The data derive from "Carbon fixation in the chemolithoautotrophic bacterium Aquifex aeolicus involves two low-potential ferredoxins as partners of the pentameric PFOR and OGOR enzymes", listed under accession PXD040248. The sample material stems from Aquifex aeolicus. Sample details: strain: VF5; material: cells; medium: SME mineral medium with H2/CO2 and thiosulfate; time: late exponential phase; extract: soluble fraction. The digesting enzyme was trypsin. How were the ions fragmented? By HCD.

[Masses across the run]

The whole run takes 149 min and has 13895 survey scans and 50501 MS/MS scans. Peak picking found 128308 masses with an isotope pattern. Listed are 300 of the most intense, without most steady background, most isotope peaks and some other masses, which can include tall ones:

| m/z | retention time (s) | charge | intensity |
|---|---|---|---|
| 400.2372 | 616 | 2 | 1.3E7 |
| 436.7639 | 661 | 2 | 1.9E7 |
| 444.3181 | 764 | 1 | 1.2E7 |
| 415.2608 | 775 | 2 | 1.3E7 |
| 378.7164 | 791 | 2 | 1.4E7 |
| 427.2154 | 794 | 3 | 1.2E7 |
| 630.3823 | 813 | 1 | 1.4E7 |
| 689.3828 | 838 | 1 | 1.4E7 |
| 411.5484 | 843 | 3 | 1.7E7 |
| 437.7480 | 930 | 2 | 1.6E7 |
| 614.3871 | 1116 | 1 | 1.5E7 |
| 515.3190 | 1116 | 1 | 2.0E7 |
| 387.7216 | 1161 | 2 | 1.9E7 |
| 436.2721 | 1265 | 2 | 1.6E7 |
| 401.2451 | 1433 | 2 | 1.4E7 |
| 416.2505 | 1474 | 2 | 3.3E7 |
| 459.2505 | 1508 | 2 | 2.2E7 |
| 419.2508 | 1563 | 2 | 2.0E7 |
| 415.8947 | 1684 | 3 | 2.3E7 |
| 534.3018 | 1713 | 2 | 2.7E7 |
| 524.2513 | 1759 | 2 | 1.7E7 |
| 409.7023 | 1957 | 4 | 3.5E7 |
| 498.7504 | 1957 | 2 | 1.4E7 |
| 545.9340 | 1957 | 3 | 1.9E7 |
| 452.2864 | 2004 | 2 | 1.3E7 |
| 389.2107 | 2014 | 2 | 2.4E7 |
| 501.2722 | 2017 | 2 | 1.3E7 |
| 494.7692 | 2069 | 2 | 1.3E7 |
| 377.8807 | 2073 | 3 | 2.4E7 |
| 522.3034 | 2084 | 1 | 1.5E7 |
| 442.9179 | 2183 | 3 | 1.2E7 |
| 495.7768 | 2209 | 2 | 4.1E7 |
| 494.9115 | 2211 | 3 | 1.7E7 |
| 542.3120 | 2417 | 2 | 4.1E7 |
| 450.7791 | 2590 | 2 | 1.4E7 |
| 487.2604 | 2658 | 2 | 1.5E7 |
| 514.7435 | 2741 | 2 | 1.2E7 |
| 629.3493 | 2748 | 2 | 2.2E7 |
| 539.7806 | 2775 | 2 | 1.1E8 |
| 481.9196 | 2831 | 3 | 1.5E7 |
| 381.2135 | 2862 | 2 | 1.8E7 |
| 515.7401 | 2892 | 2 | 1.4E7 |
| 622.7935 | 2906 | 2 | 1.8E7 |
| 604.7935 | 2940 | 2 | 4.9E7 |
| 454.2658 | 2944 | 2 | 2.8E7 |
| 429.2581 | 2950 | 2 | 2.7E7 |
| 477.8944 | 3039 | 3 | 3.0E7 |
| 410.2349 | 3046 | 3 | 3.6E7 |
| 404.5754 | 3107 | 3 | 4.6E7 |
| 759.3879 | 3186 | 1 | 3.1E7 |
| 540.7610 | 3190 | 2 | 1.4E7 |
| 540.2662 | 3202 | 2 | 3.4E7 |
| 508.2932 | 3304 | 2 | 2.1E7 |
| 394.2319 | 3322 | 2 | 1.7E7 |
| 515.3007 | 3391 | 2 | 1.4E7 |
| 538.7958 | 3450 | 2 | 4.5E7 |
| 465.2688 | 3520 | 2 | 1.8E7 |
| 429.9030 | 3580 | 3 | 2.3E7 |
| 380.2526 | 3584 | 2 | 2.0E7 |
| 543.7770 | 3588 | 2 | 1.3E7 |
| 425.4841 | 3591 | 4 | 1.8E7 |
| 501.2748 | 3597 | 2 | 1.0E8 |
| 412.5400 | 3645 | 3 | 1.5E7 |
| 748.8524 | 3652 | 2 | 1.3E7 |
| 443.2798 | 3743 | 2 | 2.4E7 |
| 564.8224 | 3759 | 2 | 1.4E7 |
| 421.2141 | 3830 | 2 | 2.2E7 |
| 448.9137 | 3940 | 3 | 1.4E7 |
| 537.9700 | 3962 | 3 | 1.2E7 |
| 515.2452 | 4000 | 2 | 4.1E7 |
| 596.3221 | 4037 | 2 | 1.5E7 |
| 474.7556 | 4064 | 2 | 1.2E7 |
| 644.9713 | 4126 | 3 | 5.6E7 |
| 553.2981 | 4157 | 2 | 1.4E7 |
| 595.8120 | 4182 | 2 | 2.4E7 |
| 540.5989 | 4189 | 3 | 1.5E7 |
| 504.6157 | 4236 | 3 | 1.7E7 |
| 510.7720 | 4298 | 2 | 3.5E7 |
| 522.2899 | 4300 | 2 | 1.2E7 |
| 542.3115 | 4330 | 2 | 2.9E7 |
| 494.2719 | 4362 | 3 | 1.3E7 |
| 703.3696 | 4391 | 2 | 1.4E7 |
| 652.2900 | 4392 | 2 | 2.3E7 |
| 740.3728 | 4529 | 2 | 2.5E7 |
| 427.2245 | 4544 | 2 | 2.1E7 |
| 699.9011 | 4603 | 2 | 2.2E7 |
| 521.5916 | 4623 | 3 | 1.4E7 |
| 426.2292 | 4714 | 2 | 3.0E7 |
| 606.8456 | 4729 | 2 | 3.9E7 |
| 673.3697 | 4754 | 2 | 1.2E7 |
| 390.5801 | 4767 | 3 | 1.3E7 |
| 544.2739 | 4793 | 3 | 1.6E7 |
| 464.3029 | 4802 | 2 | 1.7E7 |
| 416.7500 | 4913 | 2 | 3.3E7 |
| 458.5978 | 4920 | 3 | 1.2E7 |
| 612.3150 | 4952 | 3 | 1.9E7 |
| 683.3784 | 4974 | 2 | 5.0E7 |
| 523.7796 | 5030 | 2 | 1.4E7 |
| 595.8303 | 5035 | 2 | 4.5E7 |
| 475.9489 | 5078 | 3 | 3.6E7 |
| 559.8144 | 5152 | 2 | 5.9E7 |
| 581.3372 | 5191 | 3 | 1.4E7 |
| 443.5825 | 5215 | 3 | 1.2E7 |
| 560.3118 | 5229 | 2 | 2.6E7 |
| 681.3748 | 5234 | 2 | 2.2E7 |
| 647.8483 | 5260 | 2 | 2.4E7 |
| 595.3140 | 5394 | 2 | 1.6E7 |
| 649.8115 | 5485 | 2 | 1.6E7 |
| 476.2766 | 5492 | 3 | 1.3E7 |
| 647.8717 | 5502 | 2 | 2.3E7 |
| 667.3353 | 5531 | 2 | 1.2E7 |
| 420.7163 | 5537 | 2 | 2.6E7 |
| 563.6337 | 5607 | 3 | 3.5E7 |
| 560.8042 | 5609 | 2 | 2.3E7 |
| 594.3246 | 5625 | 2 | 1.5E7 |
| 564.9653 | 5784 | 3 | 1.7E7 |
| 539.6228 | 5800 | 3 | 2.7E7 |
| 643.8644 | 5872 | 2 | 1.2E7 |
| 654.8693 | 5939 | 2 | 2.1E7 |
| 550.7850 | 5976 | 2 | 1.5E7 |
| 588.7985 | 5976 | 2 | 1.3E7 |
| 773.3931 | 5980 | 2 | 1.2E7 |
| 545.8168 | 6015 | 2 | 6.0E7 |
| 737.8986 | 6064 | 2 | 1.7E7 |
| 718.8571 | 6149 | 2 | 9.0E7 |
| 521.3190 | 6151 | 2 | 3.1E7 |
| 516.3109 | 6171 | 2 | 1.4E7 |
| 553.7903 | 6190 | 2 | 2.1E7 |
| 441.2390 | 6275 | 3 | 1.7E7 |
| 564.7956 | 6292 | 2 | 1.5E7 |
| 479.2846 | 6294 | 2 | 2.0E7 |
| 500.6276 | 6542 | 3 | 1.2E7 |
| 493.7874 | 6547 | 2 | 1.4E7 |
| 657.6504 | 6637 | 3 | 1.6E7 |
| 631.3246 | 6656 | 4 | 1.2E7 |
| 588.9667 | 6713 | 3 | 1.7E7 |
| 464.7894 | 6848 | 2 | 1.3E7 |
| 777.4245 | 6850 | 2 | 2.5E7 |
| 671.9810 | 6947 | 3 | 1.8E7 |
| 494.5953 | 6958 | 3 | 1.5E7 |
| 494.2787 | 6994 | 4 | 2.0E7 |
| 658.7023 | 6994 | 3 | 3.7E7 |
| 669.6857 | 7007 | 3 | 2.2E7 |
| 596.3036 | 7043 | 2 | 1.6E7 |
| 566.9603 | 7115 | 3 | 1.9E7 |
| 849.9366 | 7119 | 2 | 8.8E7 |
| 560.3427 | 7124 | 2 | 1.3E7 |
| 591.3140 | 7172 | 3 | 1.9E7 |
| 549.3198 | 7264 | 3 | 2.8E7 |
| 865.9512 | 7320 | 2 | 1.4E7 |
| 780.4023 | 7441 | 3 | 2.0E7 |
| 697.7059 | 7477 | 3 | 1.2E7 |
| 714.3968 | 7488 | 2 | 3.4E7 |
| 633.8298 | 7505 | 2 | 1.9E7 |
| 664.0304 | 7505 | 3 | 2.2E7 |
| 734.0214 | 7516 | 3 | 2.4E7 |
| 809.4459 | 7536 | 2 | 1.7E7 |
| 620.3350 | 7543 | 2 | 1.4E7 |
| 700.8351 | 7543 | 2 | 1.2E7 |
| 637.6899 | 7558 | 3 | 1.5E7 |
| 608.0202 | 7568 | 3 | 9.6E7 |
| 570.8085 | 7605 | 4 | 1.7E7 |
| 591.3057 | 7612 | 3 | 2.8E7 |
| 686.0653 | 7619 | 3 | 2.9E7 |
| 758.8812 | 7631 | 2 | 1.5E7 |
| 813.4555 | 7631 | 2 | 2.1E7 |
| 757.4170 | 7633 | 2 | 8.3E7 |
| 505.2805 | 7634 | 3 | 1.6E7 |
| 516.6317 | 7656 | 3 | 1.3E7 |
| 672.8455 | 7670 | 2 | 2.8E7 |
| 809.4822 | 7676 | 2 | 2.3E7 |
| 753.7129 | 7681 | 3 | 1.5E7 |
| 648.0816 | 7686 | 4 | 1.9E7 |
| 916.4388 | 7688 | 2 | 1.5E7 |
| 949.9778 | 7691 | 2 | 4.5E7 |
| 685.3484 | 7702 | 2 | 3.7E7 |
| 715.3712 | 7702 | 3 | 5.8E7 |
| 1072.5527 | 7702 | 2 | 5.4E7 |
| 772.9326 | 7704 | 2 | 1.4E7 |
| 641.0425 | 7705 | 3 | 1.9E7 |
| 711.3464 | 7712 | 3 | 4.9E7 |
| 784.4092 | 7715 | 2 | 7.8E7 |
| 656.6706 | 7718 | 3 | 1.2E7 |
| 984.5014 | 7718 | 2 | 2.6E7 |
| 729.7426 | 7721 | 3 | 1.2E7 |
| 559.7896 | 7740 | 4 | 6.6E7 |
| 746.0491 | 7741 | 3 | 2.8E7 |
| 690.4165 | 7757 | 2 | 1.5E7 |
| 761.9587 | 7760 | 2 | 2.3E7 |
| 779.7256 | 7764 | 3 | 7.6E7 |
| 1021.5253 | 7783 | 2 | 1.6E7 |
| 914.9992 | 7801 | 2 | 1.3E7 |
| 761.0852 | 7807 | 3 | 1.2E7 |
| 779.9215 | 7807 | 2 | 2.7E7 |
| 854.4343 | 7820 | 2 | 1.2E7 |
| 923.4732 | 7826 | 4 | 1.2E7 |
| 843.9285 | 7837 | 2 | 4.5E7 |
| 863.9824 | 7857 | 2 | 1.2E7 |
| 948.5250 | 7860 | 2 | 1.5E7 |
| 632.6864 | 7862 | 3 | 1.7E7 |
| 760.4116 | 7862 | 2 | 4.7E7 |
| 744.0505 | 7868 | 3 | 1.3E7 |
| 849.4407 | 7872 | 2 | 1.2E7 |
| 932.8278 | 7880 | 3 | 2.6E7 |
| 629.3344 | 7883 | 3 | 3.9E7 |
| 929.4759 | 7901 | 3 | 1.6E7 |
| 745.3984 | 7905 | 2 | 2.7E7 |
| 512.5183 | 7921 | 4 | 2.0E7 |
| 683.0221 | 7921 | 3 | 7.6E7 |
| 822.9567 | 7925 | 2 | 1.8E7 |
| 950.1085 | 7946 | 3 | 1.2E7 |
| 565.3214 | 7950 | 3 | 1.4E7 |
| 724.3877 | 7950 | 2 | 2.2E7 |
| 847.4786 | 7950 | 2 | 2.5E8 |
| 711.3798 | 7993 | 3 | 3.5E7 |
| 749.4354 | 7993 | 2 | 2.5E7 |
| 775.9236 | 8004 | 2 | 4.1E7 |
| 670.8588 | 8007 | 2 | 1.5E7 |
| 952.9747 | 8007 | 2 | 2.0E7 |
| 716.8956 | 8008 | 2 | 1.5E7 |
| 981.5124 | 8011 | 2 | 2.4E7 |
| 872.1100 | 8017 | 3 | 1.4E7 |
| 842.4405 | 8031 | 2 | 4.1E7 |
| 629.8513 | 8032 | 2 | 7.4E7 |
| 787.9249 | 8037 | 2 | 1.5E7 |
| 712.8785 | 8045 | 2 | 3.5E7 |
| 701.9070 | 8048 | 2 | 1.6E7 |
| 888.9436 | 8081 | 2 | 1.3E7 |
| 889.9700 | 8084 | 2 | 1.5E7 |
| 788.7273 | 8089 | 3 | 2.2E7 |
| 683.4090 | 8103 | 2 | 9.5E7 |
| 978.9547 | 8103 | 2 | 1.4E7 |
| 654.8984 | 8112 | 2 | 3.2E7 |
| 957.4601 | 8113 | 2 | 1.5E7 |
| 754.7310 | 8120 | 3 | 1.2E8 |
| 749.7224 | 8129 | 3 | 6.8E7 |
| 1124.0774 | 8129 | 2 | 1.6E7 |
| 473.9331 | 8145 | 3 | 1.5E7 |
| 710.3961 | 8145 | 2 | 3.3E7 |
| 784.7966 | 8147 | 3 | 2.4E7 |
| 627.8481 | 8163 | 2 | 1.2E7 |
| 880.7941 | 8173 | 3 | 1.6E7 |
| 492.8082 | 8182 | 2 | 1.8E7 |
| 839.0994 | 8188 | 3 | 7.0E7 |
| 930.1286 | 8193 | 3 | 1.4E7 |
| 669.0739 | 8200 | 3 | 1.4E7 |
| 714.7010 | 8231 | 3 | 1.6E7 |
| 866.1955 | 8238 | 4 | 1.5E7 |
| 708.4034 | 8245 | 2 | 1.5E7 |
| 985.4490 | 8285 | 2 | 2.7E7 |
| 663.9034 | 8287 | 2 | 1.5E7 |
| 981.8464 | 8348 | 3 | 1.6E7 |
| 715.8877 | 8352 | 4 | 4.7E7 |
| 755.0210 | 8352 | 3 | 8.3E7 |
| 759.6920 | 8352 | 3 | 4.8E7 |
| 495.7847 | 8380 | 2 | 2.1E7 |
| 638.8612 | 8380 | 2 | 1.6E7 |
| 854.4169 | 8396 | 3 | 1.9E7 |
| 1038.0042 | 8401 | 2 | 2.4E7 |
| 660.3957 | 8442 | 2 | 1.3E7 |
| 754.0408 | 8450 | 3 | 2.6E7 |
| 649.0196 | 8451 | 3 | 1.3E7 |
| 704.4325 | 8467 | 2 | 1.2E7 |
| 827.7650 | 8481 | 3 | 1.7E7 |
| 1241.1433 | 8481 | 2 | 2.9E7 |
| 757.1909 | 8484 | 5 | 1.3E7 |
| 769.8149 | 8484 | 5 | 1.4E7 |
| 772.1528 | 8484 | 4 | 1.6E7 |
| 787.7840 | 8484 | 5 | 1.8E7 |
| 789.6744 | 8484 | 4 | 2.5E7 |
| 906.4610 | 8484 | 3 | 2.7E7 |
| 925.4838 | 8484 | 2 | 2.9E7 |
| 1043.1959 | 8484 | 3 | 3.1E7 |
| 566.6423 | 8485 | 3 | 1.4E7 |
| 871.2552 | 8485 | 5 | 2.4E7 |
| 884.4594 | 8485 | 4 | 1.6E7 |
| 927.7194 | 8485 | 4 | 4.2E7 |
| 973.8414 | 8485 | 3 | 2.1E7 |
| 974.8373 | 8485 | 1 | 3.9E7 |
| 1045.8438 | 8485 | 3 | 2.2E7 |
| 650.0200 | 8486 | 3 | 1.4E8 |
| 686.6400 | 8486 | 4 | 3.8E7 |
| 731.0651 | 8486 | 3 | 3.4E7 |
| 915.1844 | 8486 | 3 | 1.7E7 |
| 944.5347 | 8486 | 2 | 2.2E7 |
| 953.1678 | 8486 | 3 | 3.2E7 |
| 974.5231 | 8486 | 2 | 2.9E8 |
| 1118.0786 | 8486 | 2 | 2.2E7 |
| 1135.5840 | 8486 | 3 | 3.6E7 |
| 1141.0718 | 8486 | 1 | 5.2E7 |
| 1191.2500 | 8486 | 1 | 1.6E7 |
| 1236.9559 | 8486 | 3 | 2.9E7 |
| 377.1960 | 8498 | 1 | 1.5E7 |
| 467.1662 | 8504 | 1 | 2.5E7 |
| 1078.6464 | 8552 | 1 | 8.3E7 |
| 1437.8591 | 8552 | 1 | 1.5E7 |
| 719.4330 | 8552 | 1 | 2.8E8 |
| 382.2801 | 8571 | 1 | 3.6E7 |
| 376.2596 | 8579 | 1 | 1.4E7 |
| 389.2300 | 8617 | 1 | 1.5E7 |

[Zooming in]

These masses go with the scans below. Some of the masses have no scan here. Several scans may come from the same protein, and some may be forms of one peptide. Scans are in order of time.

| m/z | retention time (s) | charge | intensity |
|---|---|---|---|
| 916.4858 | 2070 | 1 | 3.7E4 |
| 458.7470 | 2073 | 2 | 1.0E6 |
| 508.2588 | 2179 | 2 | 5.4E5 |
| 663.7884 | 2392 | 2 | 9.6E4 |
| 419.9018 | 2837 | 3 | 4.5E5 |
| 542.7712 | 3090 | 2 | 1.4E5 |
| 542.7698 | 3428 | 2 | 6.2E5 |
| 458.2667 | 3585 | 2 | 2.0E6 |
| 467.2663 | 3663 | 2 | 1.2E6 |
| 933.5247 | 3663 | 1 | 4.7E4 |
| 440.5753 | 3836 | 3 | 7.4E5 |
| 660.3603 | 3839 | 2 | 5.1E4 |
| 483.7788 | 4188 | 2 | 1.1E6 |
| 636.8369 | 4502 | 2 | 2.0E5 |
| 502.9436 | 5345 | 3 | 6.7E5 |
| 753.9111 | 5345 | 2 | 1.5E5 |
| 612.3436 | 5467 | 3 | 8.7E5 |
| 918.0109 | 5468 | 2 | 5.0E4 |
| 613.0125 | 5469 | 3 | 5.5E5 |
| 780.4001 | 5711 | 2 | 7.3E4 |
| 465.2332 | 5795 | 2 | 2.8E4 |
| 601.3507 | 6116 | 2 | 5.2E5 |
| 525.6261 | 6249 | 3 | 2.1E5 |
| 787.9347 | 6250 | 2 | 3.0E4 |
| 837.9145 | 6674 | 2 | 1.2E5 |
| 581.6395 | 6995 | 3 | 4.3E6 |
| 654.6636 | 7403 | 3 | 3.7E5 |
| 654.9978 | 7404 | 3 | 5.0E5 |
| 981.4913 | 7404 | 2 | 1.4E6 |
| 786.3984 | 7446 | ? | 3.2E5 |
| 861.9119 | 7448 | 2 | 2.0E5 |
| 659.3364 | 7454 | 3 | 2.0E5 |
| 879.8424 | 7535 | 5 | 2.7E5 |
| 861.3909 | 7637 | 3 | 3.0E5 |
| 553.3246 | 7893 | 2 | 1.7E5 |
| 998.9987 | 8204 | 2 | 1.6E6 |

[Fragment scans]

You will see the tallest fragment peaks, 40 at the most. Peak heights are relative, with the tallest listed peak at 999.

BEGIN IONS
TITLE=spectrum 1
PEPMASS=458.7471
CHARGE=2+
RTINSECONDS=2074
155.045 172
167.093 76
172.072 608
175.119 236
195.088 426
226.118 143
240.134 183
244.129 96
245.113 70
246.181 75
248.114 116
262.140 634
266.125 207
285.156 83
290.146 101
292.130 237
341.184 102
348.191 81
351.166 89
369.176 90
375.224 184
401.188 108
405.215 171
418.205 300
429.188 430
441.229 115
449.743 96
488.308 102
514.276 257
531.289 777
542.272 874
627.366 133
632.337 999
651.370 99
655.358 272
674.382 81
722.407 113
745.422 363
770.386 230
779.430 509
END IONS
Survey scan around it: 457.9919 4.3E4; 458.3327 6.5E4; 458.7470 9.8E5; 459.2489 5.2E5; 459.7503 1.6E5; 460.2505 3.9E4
Fragment ions:
* 542.272 = b5
* 262.140 = y2
* 779.430 = y7
* 429.188 = b4
* 195.088 = b2
* 655.358 = b6
* 514.276 = a5
* 292.130 = internal GAY
* 770.386 = b7
* 266.125 = b3
* 375.224 = y3
* 405.215 = internal GAYL
* 627.366 = a6
* 248.114 = b3-H2O
* 722.407 = y6
* 488.308 = y4
* 651.370 = y5
* 244.129 = y2-H2O
* 449.743 = p-H2O²⁺
* 348.191 = internal AYL
* 167.093 = a2
* 245.113 = y2-NH3
Match: HGAYLLDK (0.95)
Further peaks fit a co-eluting peptide: GNLTLQDR (2+, m/z 458.75): b2 172.072, y1 175.119, b3 285.156, y2 290.146, y3 418.205, y4 531.289, y5 632.337, y6 745.422

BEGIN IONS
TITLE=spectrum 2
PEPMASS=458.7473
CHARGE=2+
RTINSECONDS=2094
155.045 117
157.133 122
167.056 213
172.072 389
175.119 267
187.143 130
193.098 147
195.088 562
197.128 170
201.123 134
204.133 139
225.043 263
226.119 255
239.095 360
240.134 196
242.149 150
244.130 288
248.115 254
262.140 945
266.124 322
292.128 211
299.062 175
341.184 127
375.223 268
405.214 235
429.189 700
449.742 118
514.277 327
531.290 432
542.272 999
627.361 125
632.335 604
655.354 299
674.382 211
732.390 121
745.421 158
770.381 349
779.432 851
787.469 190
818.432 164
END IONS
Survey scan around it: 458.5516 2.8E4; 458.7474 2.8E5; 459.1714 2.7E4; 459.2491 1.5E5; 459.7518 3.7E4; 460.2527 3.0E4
Same precursor as scan 1 and at about the same time. Recurring here: scan 1's b3, b4, b5, b6, b7, y2, y3 and y7.
Fragment ions:
* 542.272 = b5
* 262.140 = y2
* 779.432 = y7
* 429.189 = b4
* 195.088 = b2
* 770.381 = b7
* 514.277 = a5
* 266.124 = b3
* 655.354 = b6
* 244.130 = y2-H2O
* 375.223 = y3
* 248.115 = b3-H2O
* 405.214 = internal GAYL
* 292.128 = internal GAY
* 627.361 = a6
* 449.742 = p-H2O²⁺
Match: HGAYLLDK (0.95)

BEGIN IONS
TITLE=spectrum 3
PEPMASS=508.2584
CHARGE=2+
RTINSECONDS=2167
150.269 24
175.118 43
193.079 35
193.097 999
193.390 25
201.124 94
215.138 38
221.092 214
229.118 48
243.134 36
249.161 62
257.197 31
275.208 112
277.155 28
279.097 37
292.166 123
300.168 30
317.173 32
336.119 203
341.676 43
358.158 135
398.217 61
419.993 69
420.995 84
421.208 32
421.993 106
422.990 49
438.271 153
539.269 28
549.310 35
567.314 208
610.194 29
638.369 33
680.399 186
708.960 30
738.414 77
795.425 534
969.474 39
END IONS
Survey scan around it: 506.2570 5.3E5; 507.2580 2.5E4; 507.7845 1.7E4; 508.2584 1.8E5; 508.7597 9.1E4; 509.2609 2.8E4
Fragment ions:
* 193.097 = a2
* 795.425 = y6
* 221.092 = b2
* 567.314 = y4
* 336.119 = b3
* 680.399 = y5
* 438.271 = y3
* 358.158 = internal DIE
* 292.166 = internal YK
* 275.208 = y2
* 201.124 = internal DI-CO
* 398.217 = y6²⁺
* 229.118 = internal DI
* 215.138 = internal IE-CO
* 279.097 = internal YD
* 243.134 = internal IE
* 421.208 = internal EYK
* 257.197 = y2-H2O
Match: GYDIEYKK (0.99)

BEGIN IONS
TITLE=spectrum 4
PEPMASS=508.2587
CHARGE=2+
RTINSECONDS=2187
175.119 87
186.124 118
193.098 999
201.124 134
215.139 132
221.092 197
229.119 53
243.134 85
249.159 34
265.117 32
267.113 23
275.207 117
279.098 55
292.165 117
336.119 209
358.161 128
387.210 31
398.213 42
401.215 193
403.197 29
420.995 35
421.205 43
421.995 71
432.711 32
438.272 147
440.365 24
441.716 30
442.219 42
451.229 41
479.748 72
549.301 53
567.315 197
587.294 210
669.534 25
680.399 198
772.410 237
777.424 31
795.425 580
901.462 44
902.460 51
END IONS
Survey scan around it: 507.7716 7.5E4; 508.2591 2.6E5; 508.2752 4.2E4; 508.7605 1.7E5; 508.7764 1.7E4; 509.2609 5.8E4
The same precursor as scan 3 and at about the same time. Recurring here: scan 3's b2, b3, y2, y3, y4, y5, y6 and y6²⁺.
Fragment ions:
* 193.098 = a2
* 795.425 = y6
* 336.119 = b3
* 680.399 = y5
* 221.092 = b2
* 567.315 = y4
* 438.272 = y3
* 201.124 = internal DI-CO
* 215.139 = internal IE-CO
* 358.161 = internal DIE
* 275.207 = y2
* 292.165 = internal YK
* 243.134 = internal IE
* 479.748 = y7²⁺
* 279.098 = internal YD
* 229.119 = internal DI
* 549.301 = y4-H2O
* 421.205 = internal EYK
* 398.213 = y6²⁺
* 403.197 = internal EYK-H2O
Match: GYDIEYKK (0.99)

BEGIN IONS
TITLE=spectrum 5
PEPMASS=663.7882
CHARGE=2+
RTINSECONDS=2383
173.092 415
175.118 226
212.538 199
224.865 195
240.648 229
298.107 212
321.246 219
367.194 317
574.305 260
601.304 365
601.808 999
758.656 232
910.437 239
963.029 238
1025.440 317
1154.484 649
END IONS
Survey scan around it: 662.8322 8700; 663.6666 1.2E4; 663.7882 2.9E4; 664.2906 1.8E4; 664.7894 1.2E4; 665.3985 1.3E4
Fragment ions:
* 1154.484 = y10
* 173.092 = b2
* 367.194 = y3
* 1025.440 = y9
Match: TAEDEEEGVGYK (0.90)

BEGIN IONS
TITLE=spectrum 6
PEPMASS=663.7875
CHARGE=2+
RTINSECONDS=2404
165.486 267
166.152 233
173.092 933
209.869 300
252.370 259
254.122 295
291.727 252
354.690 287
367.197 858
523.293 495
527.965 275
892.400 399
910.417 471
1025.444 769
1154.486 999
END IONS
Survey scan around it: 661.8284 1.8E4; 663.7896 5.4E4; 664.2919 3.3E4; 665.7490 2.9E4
Same precursor as scan 5 and at about the same time. Shared peaks include scan 5's b2, y3, y9 and y10.
Fragment ions:
* 1154.486 = y10
* 173.092 = b2
* 367.197 = y3
* 1025.444 = y9
* 523.293 = y5
* 910.417 = y8
* 892.400 = y8-H2O
Match: TAEDEEEGVGYK (0.90)

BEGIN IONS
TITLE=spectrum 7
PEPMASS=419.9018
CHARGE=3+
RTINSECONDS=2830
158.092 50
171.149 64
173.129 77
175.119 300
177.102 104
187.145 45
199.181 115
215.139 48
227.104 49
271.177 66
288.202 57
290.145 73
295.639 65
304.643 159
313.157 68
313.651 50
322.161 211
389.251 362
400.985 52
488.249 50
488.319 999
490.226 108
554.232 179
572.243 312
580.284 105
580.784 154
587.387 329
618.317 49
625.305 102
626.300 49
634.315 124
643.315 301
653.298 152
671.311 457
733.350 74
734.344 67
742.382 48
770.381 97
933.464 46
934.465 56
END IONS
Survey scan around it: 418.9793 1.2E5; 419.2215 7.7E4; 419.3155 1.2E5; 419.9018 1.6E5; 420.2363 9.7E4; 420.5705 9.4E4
Fragment ions:
* 488.319 = y4
* 671.311 = b6
* 389.251 = y3
* 587.387 = y5
* 572.243 = b5
* 643.315 = a6
* 175.119 = y1
* 554.232 = b5-H2O
* 653.298 = b6-H2O
* 770.381 = b7
* 271.177 = y2-NH3
* 288.202 = y2
* 158.092 = y1-NH3
* 215.139 = internal TI
* 742.382 = a7
* 187.145 = internal TI-CO
Match: EGRDNVVVTIR (0.99)
Further peaks fit a co-eluting peptide: ILGTKPESIDKAEDR (4+, m/z 418.73): y2 290.145, y4 490.226, y5 618.317, y6 733.350, y8 933.464

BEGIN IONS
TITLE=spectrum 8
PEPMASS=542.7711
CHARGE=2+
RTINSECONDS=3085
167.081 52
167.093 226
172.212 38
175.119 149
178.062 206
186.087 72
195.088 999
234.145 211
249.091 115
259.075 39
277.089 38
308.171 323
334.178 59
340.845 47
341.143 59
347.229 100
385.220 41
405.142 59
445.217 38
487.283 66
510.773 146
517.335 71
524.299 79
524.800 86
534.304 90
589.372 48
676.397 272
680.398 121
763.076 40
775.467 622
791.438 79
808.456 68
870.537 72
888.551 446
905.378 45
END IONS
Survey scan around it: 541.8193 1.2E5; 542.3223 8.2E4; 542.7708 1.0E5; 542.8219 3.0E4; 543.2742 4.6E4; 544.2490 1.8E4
Fragment ions:
* 234.145 = y2
* 510.773 = p-CH4SO²⁺
* 680.398 = y6
* 249.091 = a2
* 347.229 = y3
* 517.335 = y5
* 808.456 = y7
* 405.142 = b3
* 341.143 = b3-CH4SO
* 259.075 = b2-H2O
* 277.089 = b2
Match: M(+15.99)EQYGIISK (0.99)
Further peaks fit a co-eluting peptide: GHIVSSTLIR (2+, m/z 541.82): y1 175.119, b2 195.088, b3 308.171, y6 676.397, y7 775.467, y8 888.551

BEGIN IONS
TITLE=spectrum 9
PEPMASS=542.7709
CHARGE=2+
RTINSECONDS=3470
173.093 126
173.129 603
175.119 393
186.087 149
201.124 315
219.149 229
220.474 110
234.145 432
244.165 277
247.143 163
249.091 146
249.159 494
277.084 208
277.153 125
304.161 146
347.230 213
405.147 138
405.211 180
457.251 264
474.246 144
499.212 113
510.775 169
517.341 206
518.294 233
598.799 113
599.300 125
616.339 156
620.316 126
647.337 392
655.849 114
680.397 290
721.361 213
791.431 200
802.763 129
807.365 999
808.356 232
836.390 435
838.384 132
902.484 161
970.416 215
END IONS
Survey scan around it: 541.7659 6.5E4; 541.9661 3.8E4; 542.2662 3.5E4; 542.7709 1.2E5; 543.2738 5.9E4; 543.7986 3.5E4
Same precursor as scan 8, but 6 min later. Recurring here: scan 8's b2, b3, y2, y3, y5 and y6.
Fragment ions:
* 234.145 = y2
* 680.397 = y6
* 347.230 = y3
* 277.084 = b2
* 517.341 = y5
* 791.431 = y7-NH3
* 510.775 = p-CH4SO²⁺
* 249.091 = a2
* 405.147 = b3
Match: M(+15.99)EQYGIISK (0.99)
Further peaks fit a co-eluting peptide: VFDTYPNAR (2+, m/z 541.77): y1 175.119, b2 247.143, y4 457.251, y5 620.316, y6 721.361, y7 836.390

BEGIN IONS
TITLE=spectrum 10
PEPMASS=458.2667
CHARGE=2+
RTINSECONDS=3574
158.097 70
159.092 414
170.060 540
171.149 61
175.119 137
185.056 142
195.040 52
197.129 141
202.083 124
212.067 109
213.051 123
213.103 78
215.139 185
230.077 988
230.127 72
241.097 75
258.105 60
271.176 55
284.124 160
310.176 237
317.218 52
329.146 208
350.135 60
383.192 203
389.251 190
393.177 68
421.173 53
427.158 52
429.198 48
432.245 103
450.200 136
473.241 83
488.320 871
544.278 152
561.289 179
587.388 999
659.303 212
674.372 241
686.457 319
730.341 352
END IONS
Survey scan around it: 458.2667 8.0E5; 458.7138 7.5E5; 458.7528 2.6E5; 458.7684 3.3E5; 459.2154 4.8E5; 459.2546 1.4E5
Relative to scan 7, the neutral mass is about 342.16 Da lighter. Recurring here: scan 7's y1, y3, y4 and y5. Moved by the same mass: scan 7's b5 to 230.077 (b2 here), b6 to 329.146 (b3 here).
Fragment ions:
* 587.388 = y5
* 230.077 = b2
* 488.320 = y4
* 686.457 = y6
* 329.146 = b3
* 389.251 = y3
* 215.139 = internal TI
* 197.129 = internal TI-H2O
* 175.119 = y1
* 202.083 = a2
* 213.051 = b2-NH3
* 212.067 = b2-H2O
* 271.176 = y2-NH3
Match: DNVVVTIR (0.99)
Further peaks fit a co-eluting peptide: WADAYYK (2+, m/z 458.71): y2 310.176, y3 473.241, y4 544.278, y5 659.303, y6 730.341

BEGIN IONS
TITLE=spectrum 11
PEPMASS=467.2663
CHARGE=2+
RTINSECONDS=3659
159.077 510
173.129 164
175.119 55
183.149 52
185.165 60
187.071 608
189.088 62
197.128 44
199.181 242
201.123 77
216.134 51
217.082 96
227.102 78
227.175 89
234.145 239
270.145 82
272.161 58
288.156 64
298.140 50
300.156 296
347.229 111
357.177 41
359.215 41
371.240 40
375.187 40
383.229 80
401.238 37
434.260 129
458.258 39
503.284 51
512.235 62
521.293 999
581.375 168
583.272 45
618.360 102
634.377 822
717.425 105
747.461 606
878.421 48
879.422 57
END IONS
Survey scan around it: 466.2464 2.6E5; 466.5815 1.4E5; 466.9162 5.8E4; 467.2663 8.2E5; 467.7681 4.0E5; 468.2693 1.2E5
Fragment ions:
* 521.293 = y5
* 634.377 = y6
* 187.071 = b2
* 747.461 = y7
* 159.077 = a2
* 300.156 = b3
* 199.181 = internal LI-CO
* 234.145 = y2
* 173.129 = internal IS-CO
* 434.260 = y4
* 347.229 = y3
* 227.175 = internal LI
* 270.145 = internal ISS-H2O
* 201.123 = internal IS
* 288.156 = internal ISS
* 272.161 = a3
* 216.134 = y2-H2O
* 503.284 = y5-H2O
* 375.187 = internal SSLS
* 458.258 = p-H2O²⁺
* 401.238 = internal LISS
Match: GELISSLSK (0.99)

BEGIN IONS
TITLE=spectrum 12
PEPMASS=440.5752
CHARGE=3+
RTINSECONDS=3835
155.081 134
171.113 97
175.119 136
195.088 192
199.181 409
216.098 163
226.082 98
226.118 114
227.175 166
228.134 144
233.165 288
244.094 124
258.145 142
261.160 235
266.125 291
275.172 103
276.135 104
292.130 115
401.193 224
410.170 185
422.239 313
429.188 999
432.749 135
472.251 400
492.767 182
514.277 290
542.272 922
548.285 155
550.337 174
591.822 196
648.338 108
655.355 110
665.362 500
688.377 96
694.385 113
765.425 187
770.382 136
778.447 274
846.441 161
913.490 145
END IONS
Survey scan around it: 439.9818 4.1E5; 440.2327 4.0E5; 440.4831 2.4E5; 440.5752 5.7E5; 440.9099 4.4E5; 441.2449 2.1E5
Compared with scan 2, the neutral mass is about 403.22 Da heavier. The peaks in common include scan 2's b2, b3, b4, b5, b6 and b7. Shifted by that mass: that scan's y2 to 665.362 (y5 here), y3 to 778.447 (y6 here).
Fragment ions:
* 429.188 = b4
* 542.272 = b5
* 665.362 = y5
* 199.181 = internal LL-CO
* 422.239 = y3
* 266.125 = b3
* 514.277 = b9-H2O²⁺
* 778.447 = y6
* 401.193 = a4
* 195.088 = b2
* 550.337 = y4
* 227.175 = internal LL
* 258.145 = y2-NH3
* 770.382 = b7
* 292.130 = internal GAY
* 655.355 = b6
* 648.338 = y5-NH3
* 276.135 = internal FQ
* 275.172 = y2
Match: HGAYLLDKFQK (0.99)

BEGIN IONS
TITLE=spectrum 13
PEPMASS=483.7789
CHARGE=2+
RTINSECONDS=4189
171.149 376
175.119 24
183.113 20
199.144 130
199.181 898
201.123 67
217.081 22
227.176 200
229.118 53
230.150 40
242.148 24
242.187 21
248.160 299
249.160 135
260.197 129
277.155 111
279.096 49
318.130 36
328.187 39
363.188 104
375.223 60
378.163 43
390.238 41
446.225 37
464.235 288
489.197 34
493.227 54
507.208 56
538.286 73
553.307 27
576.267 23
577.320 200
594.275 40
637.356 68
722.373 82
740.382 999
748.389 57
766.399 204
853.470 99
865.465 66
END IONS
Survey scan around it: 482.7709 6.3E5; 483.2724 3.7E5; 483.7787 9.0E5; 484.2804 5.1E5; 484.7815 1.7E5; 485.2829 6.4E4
Fragment ions:
* 740.382 = y6
* 199.181 = a2
* 248.160 = y2
* 464.235 = y4
* 227.176 = b2
* 577.320 = y5
* 249.160 = internal IY-CO
* 277.155 = internal IY
* 363.188 = y3
* 853.470 = y7
* 722.373 = y6-H2O
* 493.227 = internal YLTD
* 390.238 = b3
* 230.150 = y2-H2O
* 446.225 = y4-H2O
* 318.130 = internal TDT
* 217.081 = internal TD
Match: LIYLTDTK (0.99)
Further peaks fit a co-eluting peptide: VVEVYDLK (2+, m/z 482.77): b2 199.144, y2 260.197, b3 328.187, y3 375.223, y4 538.286, y5 637.356, y6 766.399, y7 865.465

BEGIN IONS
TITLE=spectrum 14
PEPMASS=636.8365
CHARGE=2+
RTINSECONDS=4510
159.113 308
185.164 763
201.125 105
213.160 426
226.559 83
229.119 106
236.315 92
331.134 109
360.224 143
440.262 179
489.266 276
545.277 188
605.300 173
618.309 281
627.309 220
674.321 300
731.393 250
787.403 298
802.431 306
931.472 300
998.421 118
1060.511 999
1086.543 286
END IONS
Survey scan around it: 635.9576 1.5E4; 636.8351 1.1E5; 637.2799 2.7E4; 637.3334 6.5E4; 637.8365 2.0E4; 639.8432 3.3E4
Fragment ions:
* 1060.511 = y10
* 185.164 = a2
* 213.160 = b2
* 802.431 = y8
* 931.472 = y9
* 618.309 = y6
* 489.266 = y5
* 731.393 = y7
* 360.224 = y4
* 229.119 = internal VE
* 201.125 = internal VE-CO
Match: IVEEALEEGGVK (0.99)

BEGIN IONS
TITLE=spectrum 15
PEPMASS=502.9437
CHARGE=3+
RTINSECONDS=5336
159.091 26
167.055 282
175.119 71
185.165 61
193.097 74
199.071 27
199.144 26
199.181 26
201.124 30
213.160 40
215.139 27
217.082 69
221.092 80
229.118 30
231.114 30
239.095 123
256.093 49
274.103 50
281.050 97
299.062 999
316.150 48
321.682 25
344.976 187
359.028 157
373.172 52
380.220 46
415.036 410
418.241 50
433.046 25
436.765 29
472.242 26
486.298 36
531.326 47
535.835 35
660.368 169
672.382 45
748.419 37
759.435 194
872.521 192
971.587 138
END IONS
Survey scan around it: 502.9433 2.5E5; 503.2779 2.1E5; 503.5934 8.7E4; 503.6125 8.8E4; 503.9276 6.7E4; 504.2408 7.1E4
Fragment ions:
* 759.435 = y6
* 872.521 = y7
* 660.368 = y5
* 971.587 = y8
* 221.092 = b2
* 193.097 = a2
* 175.119 = y1
* 373.172 = internal GSEV
* 418.241 = y3
* 274.103 = internal GSE
* 256.093 = internal GSE-H2O
* 316.150 = internal SEV
* 531.326 = y4
* 380.220 = y6²⁺
* 672.382 = y12²⁺
* 486.298 = y8²⁺
* 535.835 = y9²⁺
* 436.765 = y7²⁺
* 321.682 = y5-H2O²⁺
Match: YGSEVVLVEIKDR (0.99)

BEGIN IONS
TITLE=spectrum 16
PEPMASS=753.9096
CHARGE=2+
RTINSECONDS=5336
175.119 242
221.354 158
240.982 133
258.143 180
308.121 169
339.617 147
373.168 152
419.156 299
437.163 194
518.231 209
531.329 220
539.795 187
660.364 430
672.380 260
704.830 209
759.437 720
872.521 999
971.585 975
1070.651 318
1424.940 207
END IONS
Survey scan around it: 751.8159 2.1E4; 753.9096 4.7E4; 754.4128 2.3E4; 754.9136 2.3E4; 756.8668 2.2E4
Same neutral mass as scan 15, in a different charge state and at about the same time. Recurring here: scan 15's y1, y4, y5, y6, y7, y8 and y12²⁺.
Fragment ions:
* 872.521 = y7
* 971.585 = y8
* 759.437 = y6
* 660.364 = y5
* 1070.651 = y9
* 419.156 = b4-H2O
* 672.380 = y12²⁺
* 175.119 = y1
* 531.329 = y4
* 518.231 = b5-H2O
* 437.163 = b4
* 308.121 = b3
* 373.168 = internal GSEV
Match: YGSEVVLVEIKDR (0.99)

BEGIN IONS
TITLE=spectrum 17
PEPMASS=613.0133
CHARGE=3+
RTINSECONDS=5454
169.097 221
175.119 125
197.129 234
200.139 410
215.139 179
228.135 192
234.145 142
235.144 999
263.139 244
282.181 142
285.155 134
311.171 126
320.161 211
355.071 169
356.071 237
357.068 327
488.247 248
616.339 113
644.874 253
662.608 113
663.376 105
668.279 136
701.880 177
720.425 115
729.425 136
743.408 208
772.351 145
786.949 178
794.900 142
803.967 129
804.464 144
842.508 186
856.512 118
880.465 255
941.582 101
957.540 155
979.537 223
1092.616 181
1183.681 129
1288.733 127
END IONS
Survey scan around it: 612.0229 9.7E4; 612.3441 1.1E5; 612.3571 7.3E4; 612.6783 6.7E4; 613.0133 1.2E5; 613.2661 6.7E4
Fragment ions:
* 235.144 = a2
* 200.139 = internal IN-CO
* 880.465 = y9
* 644.874 = y13²⁺
* 263.139 = b2
* 197.129 = internal PV
* 979.537 = y10
* 320.161 = b3
* 743.408 = b7
* 228.135 = internal IN
* 1092.616 = b10
* 786.949 = y16²⁺
* 234.145 = y2
* 285.155 = internal GIN
* 1288.733 = y13
* 311.171 = internal NPV
Match: YVGINPVIVHGGGPQISK as its M+2 isotope (0.99)

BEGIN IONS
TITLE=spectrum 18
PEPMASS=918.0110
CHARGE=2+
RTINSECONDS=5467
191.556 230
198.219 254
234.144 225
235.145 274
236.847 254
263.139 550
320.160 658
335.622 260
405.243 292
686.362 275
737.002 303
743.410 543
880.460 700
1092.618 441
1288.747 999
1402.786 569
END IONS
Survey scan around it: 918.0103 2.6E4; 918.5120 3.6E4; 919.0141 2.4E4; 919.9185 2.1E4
Fragment ions:
* 1288.747 = y13
* 880.460 = y9
* 320.160 = b3
* 1402.786 = y14
* 263.139 = b2
* 743.410 = b7
* 1092.618 = b10
* 235.145 = a2
* 234.144 = y2
Match: YVGINPVIVHGGGPQISK (0.90)

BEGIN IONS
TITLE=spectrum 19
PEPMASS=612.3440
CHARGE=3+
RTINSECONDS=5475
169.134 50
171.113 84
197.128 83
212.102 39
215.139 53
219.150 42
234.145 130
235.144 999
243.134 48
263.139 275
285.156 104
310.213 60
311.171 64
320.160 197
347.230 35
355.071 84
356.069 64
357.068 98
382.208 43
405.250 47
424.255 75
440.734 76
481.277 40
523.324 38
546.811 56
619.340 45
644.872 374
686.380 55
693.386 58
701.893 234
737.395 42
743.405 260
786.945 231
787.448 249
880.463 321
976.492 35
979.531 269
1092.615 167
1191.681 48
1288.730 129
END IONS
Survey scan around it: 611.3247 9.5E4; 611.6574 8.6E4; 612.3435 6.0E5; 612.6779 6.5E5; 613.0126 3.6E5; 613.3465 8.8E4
The same neutral mass as scan 18, at another charge and at about the same time. The peaks in common include scan 18's b2, b3, b7, b10, y2, y9 and y13.
Fragment ions:
* 235.144 = a2
* 644.872 = y13²⁺
* 880.463 = y9
* 263.139 = b2
* 979.531 = y10
* 743.405 = b7
* 787.448 = y16²⁺ iso1
* 701.893 = y14²⁺
* 786.945 = y16²⁺
* 320.160 = b3
* 1092.615 = b10
* 234.145 = y2
* 1288.730 = y13
* 285.156 = internal GIN
* 171.113 = internal GI
* 197.128 = internal PV
* 440.734 = y9²⁺
* 424.255 = internal INPV
* 311.171 = internal NPV
* 310.213 = internal PVI
* 546.811 = b10²⁺
* 686.380 = y7
* 169.134 = internal PV-CO
* 1191.681 = y12
* 382.208 = internal GINP
* 212.102 = internal NP
* 347.230 = y3
Match: YVGINPVIVHGGGPQISK (0.99)

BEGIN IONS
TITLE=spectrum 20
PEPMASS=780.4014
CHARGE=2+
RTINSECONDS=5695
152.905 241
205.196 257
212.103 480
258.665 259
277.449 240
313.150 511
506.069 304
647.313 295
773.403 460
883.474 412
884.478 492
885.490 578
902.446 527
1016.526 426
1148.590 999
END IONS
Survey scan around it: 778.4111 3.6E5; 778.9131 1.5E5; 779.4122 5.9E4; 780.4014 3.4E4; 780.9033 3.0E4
Fragment ions:
* 1148.590 = y10
* 902.446 = y8
* 313.150 = b3
* 212.103 = b2
* 773.403 = y7
Match: PNTVFVEGPEETLK (0.90)

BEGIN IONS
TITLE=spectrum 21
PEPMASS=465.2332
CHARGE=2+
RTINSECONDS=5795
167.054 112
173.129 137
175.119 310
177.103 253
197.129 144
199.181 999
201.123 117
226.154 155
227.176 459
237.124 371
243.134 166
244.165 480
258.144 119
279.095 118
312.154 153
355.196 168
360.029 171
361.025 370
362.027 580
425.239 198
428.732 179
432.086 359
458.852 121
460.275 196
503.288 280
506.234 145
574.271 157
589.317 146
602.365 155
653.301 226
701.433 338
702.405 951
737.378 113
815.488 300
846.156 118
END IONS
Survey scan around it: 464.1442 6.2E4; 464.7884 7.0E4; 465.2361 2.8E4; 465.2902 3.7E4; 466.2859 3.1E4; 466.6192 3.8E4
Fragment ions: -
Match: no peptide assigned

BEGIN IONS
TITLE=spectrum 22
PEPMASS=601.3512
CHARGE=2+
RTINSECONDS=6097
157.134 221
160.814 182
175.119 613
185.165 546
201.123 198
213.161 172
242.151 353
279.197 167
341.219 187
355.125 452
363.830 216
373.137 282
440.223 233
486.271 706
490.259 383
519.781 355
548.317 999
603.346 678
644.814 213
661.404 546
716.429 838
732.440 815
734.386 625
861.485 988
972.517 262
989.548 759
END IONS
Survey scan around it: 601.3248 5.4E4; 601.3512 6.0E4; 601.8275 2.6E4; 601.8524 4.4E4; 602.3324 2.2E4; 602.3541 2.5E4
Fragment ions:
* 548.317 = y4
* 861.485 = y7
* 732.440 = y6
* 989.548 = y8
* 486.271 = y8-H2O²⁺
* 175.119 = y1
* 185.165 = a2
* 661.404 = y5
* 242.151 = internal LQ
* 972.517 = y8-NH3
* 341.219 = b3
* 213.161 = b2
Match: VLQEALPYIR (0.99)
Further peaks fit a co-eluting peptide: EGADIIILSDR (2+, m/z 601.33): b4 373.137, y4 490.259, y5 603.346, y6 716.429

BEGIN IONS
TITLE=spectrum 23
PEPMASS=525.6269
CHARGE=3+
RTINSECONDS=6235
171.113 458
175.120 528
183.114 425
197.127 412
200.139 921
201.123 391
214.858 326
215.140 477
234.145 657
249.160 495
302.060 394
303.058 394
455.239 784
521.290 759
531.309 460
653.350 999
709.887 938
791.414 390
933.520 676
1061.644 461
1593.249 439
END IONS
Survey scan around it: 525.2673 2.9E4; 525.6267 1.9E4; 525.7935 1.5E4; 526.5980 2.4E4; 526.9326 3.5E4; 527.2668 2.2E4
Fragment ions:
* 653.350 = y12²⁺
* 709.887 = y13²⁺
* 521.290 = y5
* 933.520 = y9
* 234.145 = y2
* 531.309 = y10²⁺
Match: GVLDEKGELISSLSK (0.90)

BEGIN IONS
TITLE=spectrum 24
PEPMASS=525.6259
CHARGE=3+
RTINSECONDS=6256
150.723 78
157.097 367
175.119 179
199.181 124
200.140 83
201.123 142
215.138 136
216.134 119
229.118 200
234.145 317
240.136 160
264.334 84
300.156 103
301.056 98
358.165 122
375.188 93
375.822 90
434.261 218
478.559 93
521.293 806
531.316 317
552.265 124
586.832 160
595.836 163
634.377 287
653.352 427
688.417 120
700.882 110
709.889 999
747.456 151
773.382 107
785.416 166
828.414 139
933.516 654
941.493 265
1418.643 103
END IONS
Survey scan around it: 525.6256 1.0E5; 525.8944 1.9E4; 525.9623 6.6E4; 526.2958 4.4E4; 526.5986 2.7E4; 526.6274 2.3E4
The same precursor as scan 23 and at about the same time. Recurring here: scan 23's y2, y5, y9, y10²⁺, y12²⁺ and y13²⁺.
Fragment ions:
* 709.889 = y13²⁺
* 521.293 = y5
* 933.516 = y9
* 653.352 = y12²⁺
* 157.097 = b2
* 531.316 = y10²⁺
* 234.145 = y2
* 634.377 = y6
* 941.493 = b9
* 434.261 = y4
* 229.118 = internal LD
* 595.836 = y11²⁺
* 586.832 = y11-H2O²⁺
* 747.456 = y7
* 201.123 = internal IS
* 828.414 = b8
* 216.134 = y2-H2O
* 700.882 = y13-H2O²⁺
* 300.156 = internal GEL
* 375.188 = internal SSLS
Match: GVLDEKGELISSLSK (0.99)

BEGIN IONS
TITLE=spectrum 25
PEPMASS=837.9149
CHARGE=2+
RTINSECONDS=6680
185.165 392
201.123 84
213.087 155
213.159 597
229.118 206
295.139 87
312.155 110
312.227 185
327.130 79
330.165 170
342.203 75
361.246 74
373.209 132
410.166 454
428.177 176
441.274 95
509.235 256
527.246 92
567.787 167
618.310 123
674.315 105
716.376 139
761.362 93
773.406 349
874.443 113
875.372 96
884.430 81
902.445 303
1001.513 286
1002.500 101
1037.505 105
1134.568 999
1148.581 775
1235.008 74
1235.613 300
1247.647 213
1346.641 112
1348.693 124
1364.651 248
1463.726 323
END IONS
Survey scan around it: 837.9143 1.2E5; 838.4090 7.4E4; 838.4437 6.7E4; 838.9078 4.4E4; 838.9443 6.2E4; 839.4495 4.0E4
Relative to scan 20, the neutral mass is about 115.03 Da heavier. Shared peaks include scan 20's y7, y8 and y10. Moved by the same mass: that scan's b2 to 327.130 (b3 here), b3 to 428.177 (b4 here).
Fragment ions:
* 1148.581 = y10
* 410.166 = b4-H2O
* 773.406 = y7
* 902.445 = y8
* 1001.513 = y9
* 509.235 = b5-H2O
* 1247.647 = y11
* 229.118 = internal VE
* 428.177 = b4
* 213.087 = b2
* 716.376 = y6
* 1348.693 = y12
* 674.315 = b6
* 527.246 = b5
* 201.123 = internal TV
* 327.130 = b3
* 361.246 = y3
Match: DPNTVFVEGPEETLK (0.99)
Further peaks fit a co-eluting peptide: VIVETPYLNEEEIK (2+, m/z 838.45): b2 213.159, b3 312.227, y6 761.362, y9 1134.568, y10 1235.613, y11 1364.651, y12 1463.726

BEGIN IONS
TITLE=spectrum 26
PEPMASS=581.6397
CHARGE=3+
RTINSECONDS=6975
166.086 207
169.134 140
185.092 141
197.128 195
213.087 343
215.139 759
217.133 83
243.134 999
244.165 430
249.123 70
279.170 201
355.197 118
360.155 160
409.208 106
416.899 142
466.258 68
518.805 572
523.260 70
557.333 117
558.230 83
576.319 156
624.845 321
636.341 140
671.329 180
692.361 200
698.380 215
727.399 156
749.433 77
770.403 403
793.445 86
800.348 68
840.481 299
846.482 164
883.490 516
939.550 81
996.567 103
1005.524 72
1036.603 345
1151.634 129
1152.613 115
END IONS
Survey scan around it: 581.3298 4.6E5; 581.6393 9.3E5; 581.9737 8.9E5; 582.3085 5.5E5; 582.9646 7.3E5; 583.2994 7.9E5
Fragment ions: -
Match: unassigned

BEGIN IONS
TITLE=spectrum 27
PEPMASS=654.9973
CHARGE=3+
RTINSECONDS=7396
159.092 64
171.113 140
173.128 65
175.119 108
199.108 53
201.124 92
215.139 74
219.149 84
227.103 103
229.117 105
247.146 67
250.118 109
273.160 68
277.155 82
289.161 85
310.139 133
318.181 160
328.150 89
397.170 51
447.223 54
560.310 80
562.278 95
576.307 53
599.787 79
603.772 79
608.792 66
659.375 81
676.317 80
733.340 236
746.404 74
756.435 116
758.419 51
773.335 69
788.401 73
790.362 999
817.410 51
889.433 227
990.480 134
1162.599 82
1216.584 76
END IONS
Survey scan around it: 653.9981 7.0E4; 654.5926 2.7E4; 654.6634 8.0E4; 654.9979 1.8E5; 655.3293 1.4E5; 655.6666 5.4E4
Fragment ions:
* 790.362 = y7
* 733.340 = y6
* 889.433 = y8
* 318.181 = b3
* 171.113 = b2
* 990.480 = y9
* 310.139 = internal PET-H2O
* 175.119 = y1
* 229.117 = internal VE
* 227.103 = internal PE
* 562.278 = y4
* 201.124 = internal LS
* 328.150 = internal PET
* 289.161 = y2
* 219.149 = internal FV-CO
* 659.375 = b6
* 676.317 = y5
* 599.787 = y11-H2O²⁺
* 1216.584 = y11
* 746.404 = b7
* 773.335 = y7-NH3
* 247.146 = internal FV
* 608.792 = y11²⁺
* 173.128 = internal LS-CO
* 447.223 = internal AFVE
* 199.108 = internal PE-CO
Match: VAFVELSPETVGGNC(+57.02)LNR as its M+1 isotope (0.99)

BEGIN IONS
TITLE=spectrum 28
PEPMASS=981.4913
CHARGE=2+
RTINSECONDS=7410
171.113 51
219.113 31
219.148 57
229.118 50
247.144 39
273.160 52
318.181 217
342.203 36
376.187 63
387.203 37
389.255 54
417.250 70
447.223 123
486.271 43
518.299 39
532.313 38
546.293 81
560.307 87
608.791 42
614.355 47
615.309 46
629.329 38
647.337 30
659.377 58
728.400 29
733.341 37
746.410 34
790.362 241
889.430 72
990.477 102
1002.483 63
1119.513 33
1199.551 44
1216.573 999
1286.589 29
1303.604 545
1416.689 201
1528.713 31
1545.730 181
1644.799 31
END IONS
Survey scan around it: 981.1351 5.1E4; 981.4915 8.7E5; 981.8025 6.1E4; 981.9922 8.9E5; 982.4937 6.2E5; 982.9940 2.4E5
Fragment ions:
* 1216.573 = y11
* 1303.604 = y12
* 790.362 = y7
* 318.181 = b3
* 1416.689 = y13
* 1545.730 = y14
* 447.223 = internal AFVE
* 990.477 = y9
* 546.293 = b5
* 889.430 = y8
* 417.250 = b4
* 376.187 = internal FVE
* 659.377 = b6
* 219.148 = internal FV-CO
* 389.255 = a4
* 171.113 = b2
* 229.118 = internal VE
* 1199.551 = y11-NH3
* 608.791 = y11²⁺
* 518.299 = a5
* 247.144 = internal FV
* 733.341 = y6
* 342.203 = internal VEL
* 746.410 = b7
* 1119.513 = y10
* 219.113 = internal AF
* 1528.713 = y14-NH3
* 1644.799 = y15
* 728.400 = b7-H2O
* 1286.589 = y12-NH3
Match: VAFVELSPETVGGNC(+57.02)LNR (0.99)

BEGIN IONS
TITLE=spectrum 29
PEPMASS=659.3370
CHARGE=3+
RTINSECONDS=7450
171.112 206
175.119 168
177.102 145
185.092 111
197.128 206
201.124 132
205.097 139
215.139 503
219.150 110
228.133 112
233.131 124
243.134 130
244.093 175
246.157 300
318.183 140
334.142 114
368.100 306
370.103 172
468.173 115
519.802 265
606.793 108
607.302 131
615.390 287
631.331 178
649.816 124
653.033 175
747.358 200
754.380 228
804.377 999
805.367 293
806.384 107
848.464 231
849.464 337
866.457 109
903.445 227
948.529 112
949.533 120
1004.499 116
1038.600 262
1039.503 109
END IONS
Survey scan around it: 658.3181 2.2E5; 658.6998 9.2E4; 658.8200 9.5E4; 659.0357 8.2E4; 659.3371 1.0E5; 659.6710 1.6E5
Fragment ions:
* 804.377 = y7
* 903.445 = y8
* 171.112 = b2
* 747.358 = y6
* 175.119 = y1
* 318.183 = b3
* 1004.499 = y9
* 606.793 = y11-H2O²⁺
Match: VAFVELSPETVGGNC(+71.04)LNR (0.35)

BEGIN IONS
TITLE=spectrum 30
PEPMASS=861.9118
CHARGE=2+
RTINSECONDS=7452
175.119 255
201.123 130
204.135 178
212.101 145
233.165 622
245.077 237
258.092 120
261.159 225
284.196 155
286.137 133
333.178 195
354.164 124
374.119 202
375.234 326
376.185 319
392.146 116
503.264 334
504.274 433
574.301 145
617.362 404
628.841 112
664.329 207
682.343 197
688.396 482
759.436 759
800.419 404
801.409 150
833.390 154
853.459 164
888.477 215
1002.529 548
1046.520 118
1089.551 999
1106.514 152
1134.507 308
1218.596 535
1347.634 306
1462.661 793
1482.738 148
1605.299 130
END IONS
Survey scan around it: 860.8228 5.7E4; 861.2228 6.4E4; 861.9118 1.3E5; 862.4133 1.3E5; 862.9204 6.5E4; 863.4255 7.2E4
Fragment ions:
* 1089.551 = y10
* 1462.661 = y13
* 759.436 = y7
* 233.165 = a2
* 1002.529 = y9
* 1218.596 = y11
* 688.396 = y6
* 504.274 = y4
* 617.362 = y5
* 375.234 = y3
* 376.185 = b3
* 1347.634 = y12
* 175.119 = y1
* 245.077 = internal DE
* 261.159 = b2
* 888.477 = y8
* 374.119 = internal DEE
* 201.123 = internal SL
* 392.146 = internal FDE
Match: LFDEESNEAALESLR (0.99)

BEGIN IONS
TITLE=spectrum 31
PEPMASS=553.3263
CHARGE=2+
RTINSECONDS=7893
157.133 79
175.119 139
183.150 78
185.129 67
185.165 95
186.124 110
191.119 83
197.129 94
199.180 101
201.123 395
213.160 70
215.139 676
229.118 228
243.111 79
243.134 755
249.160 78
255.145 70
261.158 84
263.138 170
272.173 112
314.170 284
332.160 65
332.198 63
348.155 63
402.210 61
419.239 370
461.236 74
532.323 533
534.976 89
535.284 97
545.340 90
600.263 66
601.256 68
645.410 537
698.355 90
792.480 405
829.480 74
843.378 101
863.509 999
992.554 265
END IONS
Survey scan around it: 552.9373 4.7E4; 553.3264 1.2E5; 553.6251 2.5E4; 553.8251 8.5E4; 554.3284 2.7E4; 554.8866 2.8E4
Fragment ions:
* 863.509 = y7
* 243.134 = b2
* 215.139 = a2
* 645.410 = y5
* 532.323 = y4
* 792.480 = y6
* 419.239 = y3
* 314.170 = b3
* 992.554 = y8
* 175.119 = y1
* 272.173 = y2
* 261.158 = internal FL
* 461.236 = b4
* 255.145 = y2-NH3
* 348.155 = internal EAF
* 332.198 = internal AFL
* 402.210 = y3-NH3
Match: LEAFLIFPR (0.99)

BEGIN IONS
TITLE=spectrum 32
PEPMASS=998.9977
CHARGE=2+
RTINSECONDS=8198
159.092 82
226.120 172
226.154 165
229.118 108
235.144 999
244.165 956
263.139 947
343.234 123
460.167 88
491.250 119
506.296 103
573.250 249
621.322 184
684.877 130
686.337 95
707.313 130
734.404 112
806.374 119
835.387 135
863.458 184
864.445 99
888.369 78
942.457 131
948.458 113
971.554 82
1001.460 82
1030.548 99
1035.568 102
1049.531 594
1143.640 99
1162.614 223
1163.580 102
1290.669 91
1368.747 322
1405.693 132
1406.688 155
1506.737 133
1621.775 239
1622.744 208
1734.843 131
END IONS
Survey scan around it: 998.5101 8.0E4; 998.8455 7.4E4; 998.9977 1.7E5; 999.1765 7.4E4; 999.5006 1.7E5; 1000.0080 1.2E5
Fragment ions:
* 235.144 = a2
* 244.165 = y2
* 263.139 = b2
* 1049.531 = y8
* 1621.775 = y13
* 1162.614 = y9
* 621.322 = y5
* 863.458 = y7
* 226.154 = y2-H2O
* 1406.688 = y11 iso1
* 835.387 = b7
* 1506.737 = y12
* 1405.693 = y11
* 1734.843 = y14
* 707.313 = b6
* 343.234 = y3
* 491.250 = b4
* 948.458 = b8
* 734.404 = y6
* 229.118 = internal ID
* 506.296 = y4
* 1290.669 = y10
* 460.167 = internal DTDQ
* 159.092 = imm W
Match: YVIDTDQIWEIDYVPK (0.99)

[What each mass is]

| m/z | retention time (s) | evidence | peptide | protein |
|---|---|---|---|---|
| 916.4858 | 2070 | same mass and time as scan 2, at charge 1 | HGAYLLDK | lpdA |
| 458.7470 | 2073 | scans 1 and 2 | HGAYLLDK | lpdA |
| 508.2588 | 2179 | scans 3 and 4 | GYDIEYKK | lpdA |
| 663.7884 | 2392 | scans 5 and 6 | TAEDEEEGVGYK | dinG |
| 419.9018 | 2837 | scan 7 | EGRDNVVVTIR | lpdA |
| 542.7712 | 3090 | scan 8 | M(+15.99)EQYGIISK | lpdA |
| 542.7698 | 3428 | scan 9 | M(+15.99)EQYGIISK | lpdA |
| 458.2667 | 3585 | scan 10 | DNVVVTIR | lpdA |
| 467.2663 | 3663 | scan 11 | GELISSLSK | argB |
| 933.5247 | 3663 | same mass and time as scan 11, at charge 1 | GELISSLSK | argB |
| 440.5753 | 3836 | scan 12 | HGAYLLDKFQK | lpdA |
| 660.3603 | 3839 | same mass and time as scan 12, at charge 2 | HGAYLLDKFQK | lpdA |
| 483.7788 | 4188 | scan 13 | LIYLTDTK | argB |
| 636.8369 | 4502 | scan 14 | IVEEALEEGGVK | dinG |
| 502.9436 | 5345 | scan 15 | YGSEVVLVEIKDR | lpdA |
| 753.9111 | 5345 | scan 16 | YGSEVVLVEIKDR | lpdA |
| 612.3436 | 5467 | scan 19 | YVGINPVIVHGGGPQISK | argB |
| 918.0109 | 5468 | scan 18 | YVGINPVIVHGGGPQISK | argB |
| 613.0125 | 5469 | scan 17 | YVGINPVIVHGGGPQISK as its M+2 isotope | argB |
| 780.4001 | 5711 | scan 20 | PNTVFVEGPEETLK | lpdA |
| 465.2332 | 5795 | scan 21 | unknown | - |
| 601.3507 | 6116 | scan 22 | VLQEALPYIR | argB |
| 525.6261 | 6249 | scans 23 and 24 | GVLDEKGELISSLSK | argB |
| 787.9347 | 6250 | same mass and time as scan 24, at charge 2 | GVLDEKGELISSLSK | argB |
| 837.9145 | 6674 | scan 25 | DPNTVFVEGPEETLK | lpdA |
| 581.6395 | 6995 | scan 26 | unknown | - |
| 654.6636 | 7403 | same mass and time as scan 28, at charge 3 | VAFVELSPETVGGNC(+57.02)LNR | lpdA |
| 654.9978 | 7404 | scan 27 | VAFVELSPETVGGNC(+57.02)LNR as its M+1 isotope | lpdA |
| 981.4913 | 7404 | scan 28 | VAFVELSPETVGGNC(+57.02)LNR | lpdA |
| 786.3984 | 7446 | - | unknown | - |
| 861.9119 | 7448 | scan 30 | LFDEESNEAALESLR | dinG |
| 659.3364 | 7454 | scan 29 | VAFVELSPETVGGNC(+71.04)LNR (only a guess) | lpdA, if the peptide is right |
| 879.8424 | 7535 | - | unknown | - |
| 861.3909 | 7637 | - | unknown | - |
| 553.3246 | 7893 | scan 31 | LEAFLIFPR | dinG |
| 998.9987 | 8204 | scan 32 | YVIDTDQIWEIDYVPK | lpdA |

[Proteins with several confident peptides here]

- Scans 1, 2, 3, 4, 7, 8, 9, 10, 12, 15, 16, 20, 25, 27, 28 and 32: 11 peptides of Dihydrolipoyl dehydrogenase (lpdA, O66945). These scans cover residues 28-45, 55-82, 85-95, 118-132, 156-171 and 192-204 of its 465 residues. Scan 29 may belong here too.
- Scans 5, 6, 14, 30 and 31: 4 peptides of DNA 5'-3' helicase (dinG, O66684). These scans cover residues 27-38, 261-275, 373-384 and 400-408 of its 642 residues.
- Scans 11, 13, 17, 18, 19, 22, 23 and 24: 5 peptides of Acetylglutamate kinase (argB, O67848). These scans cover residues 10-19, 53-70 and 214-236 of its 298 residues.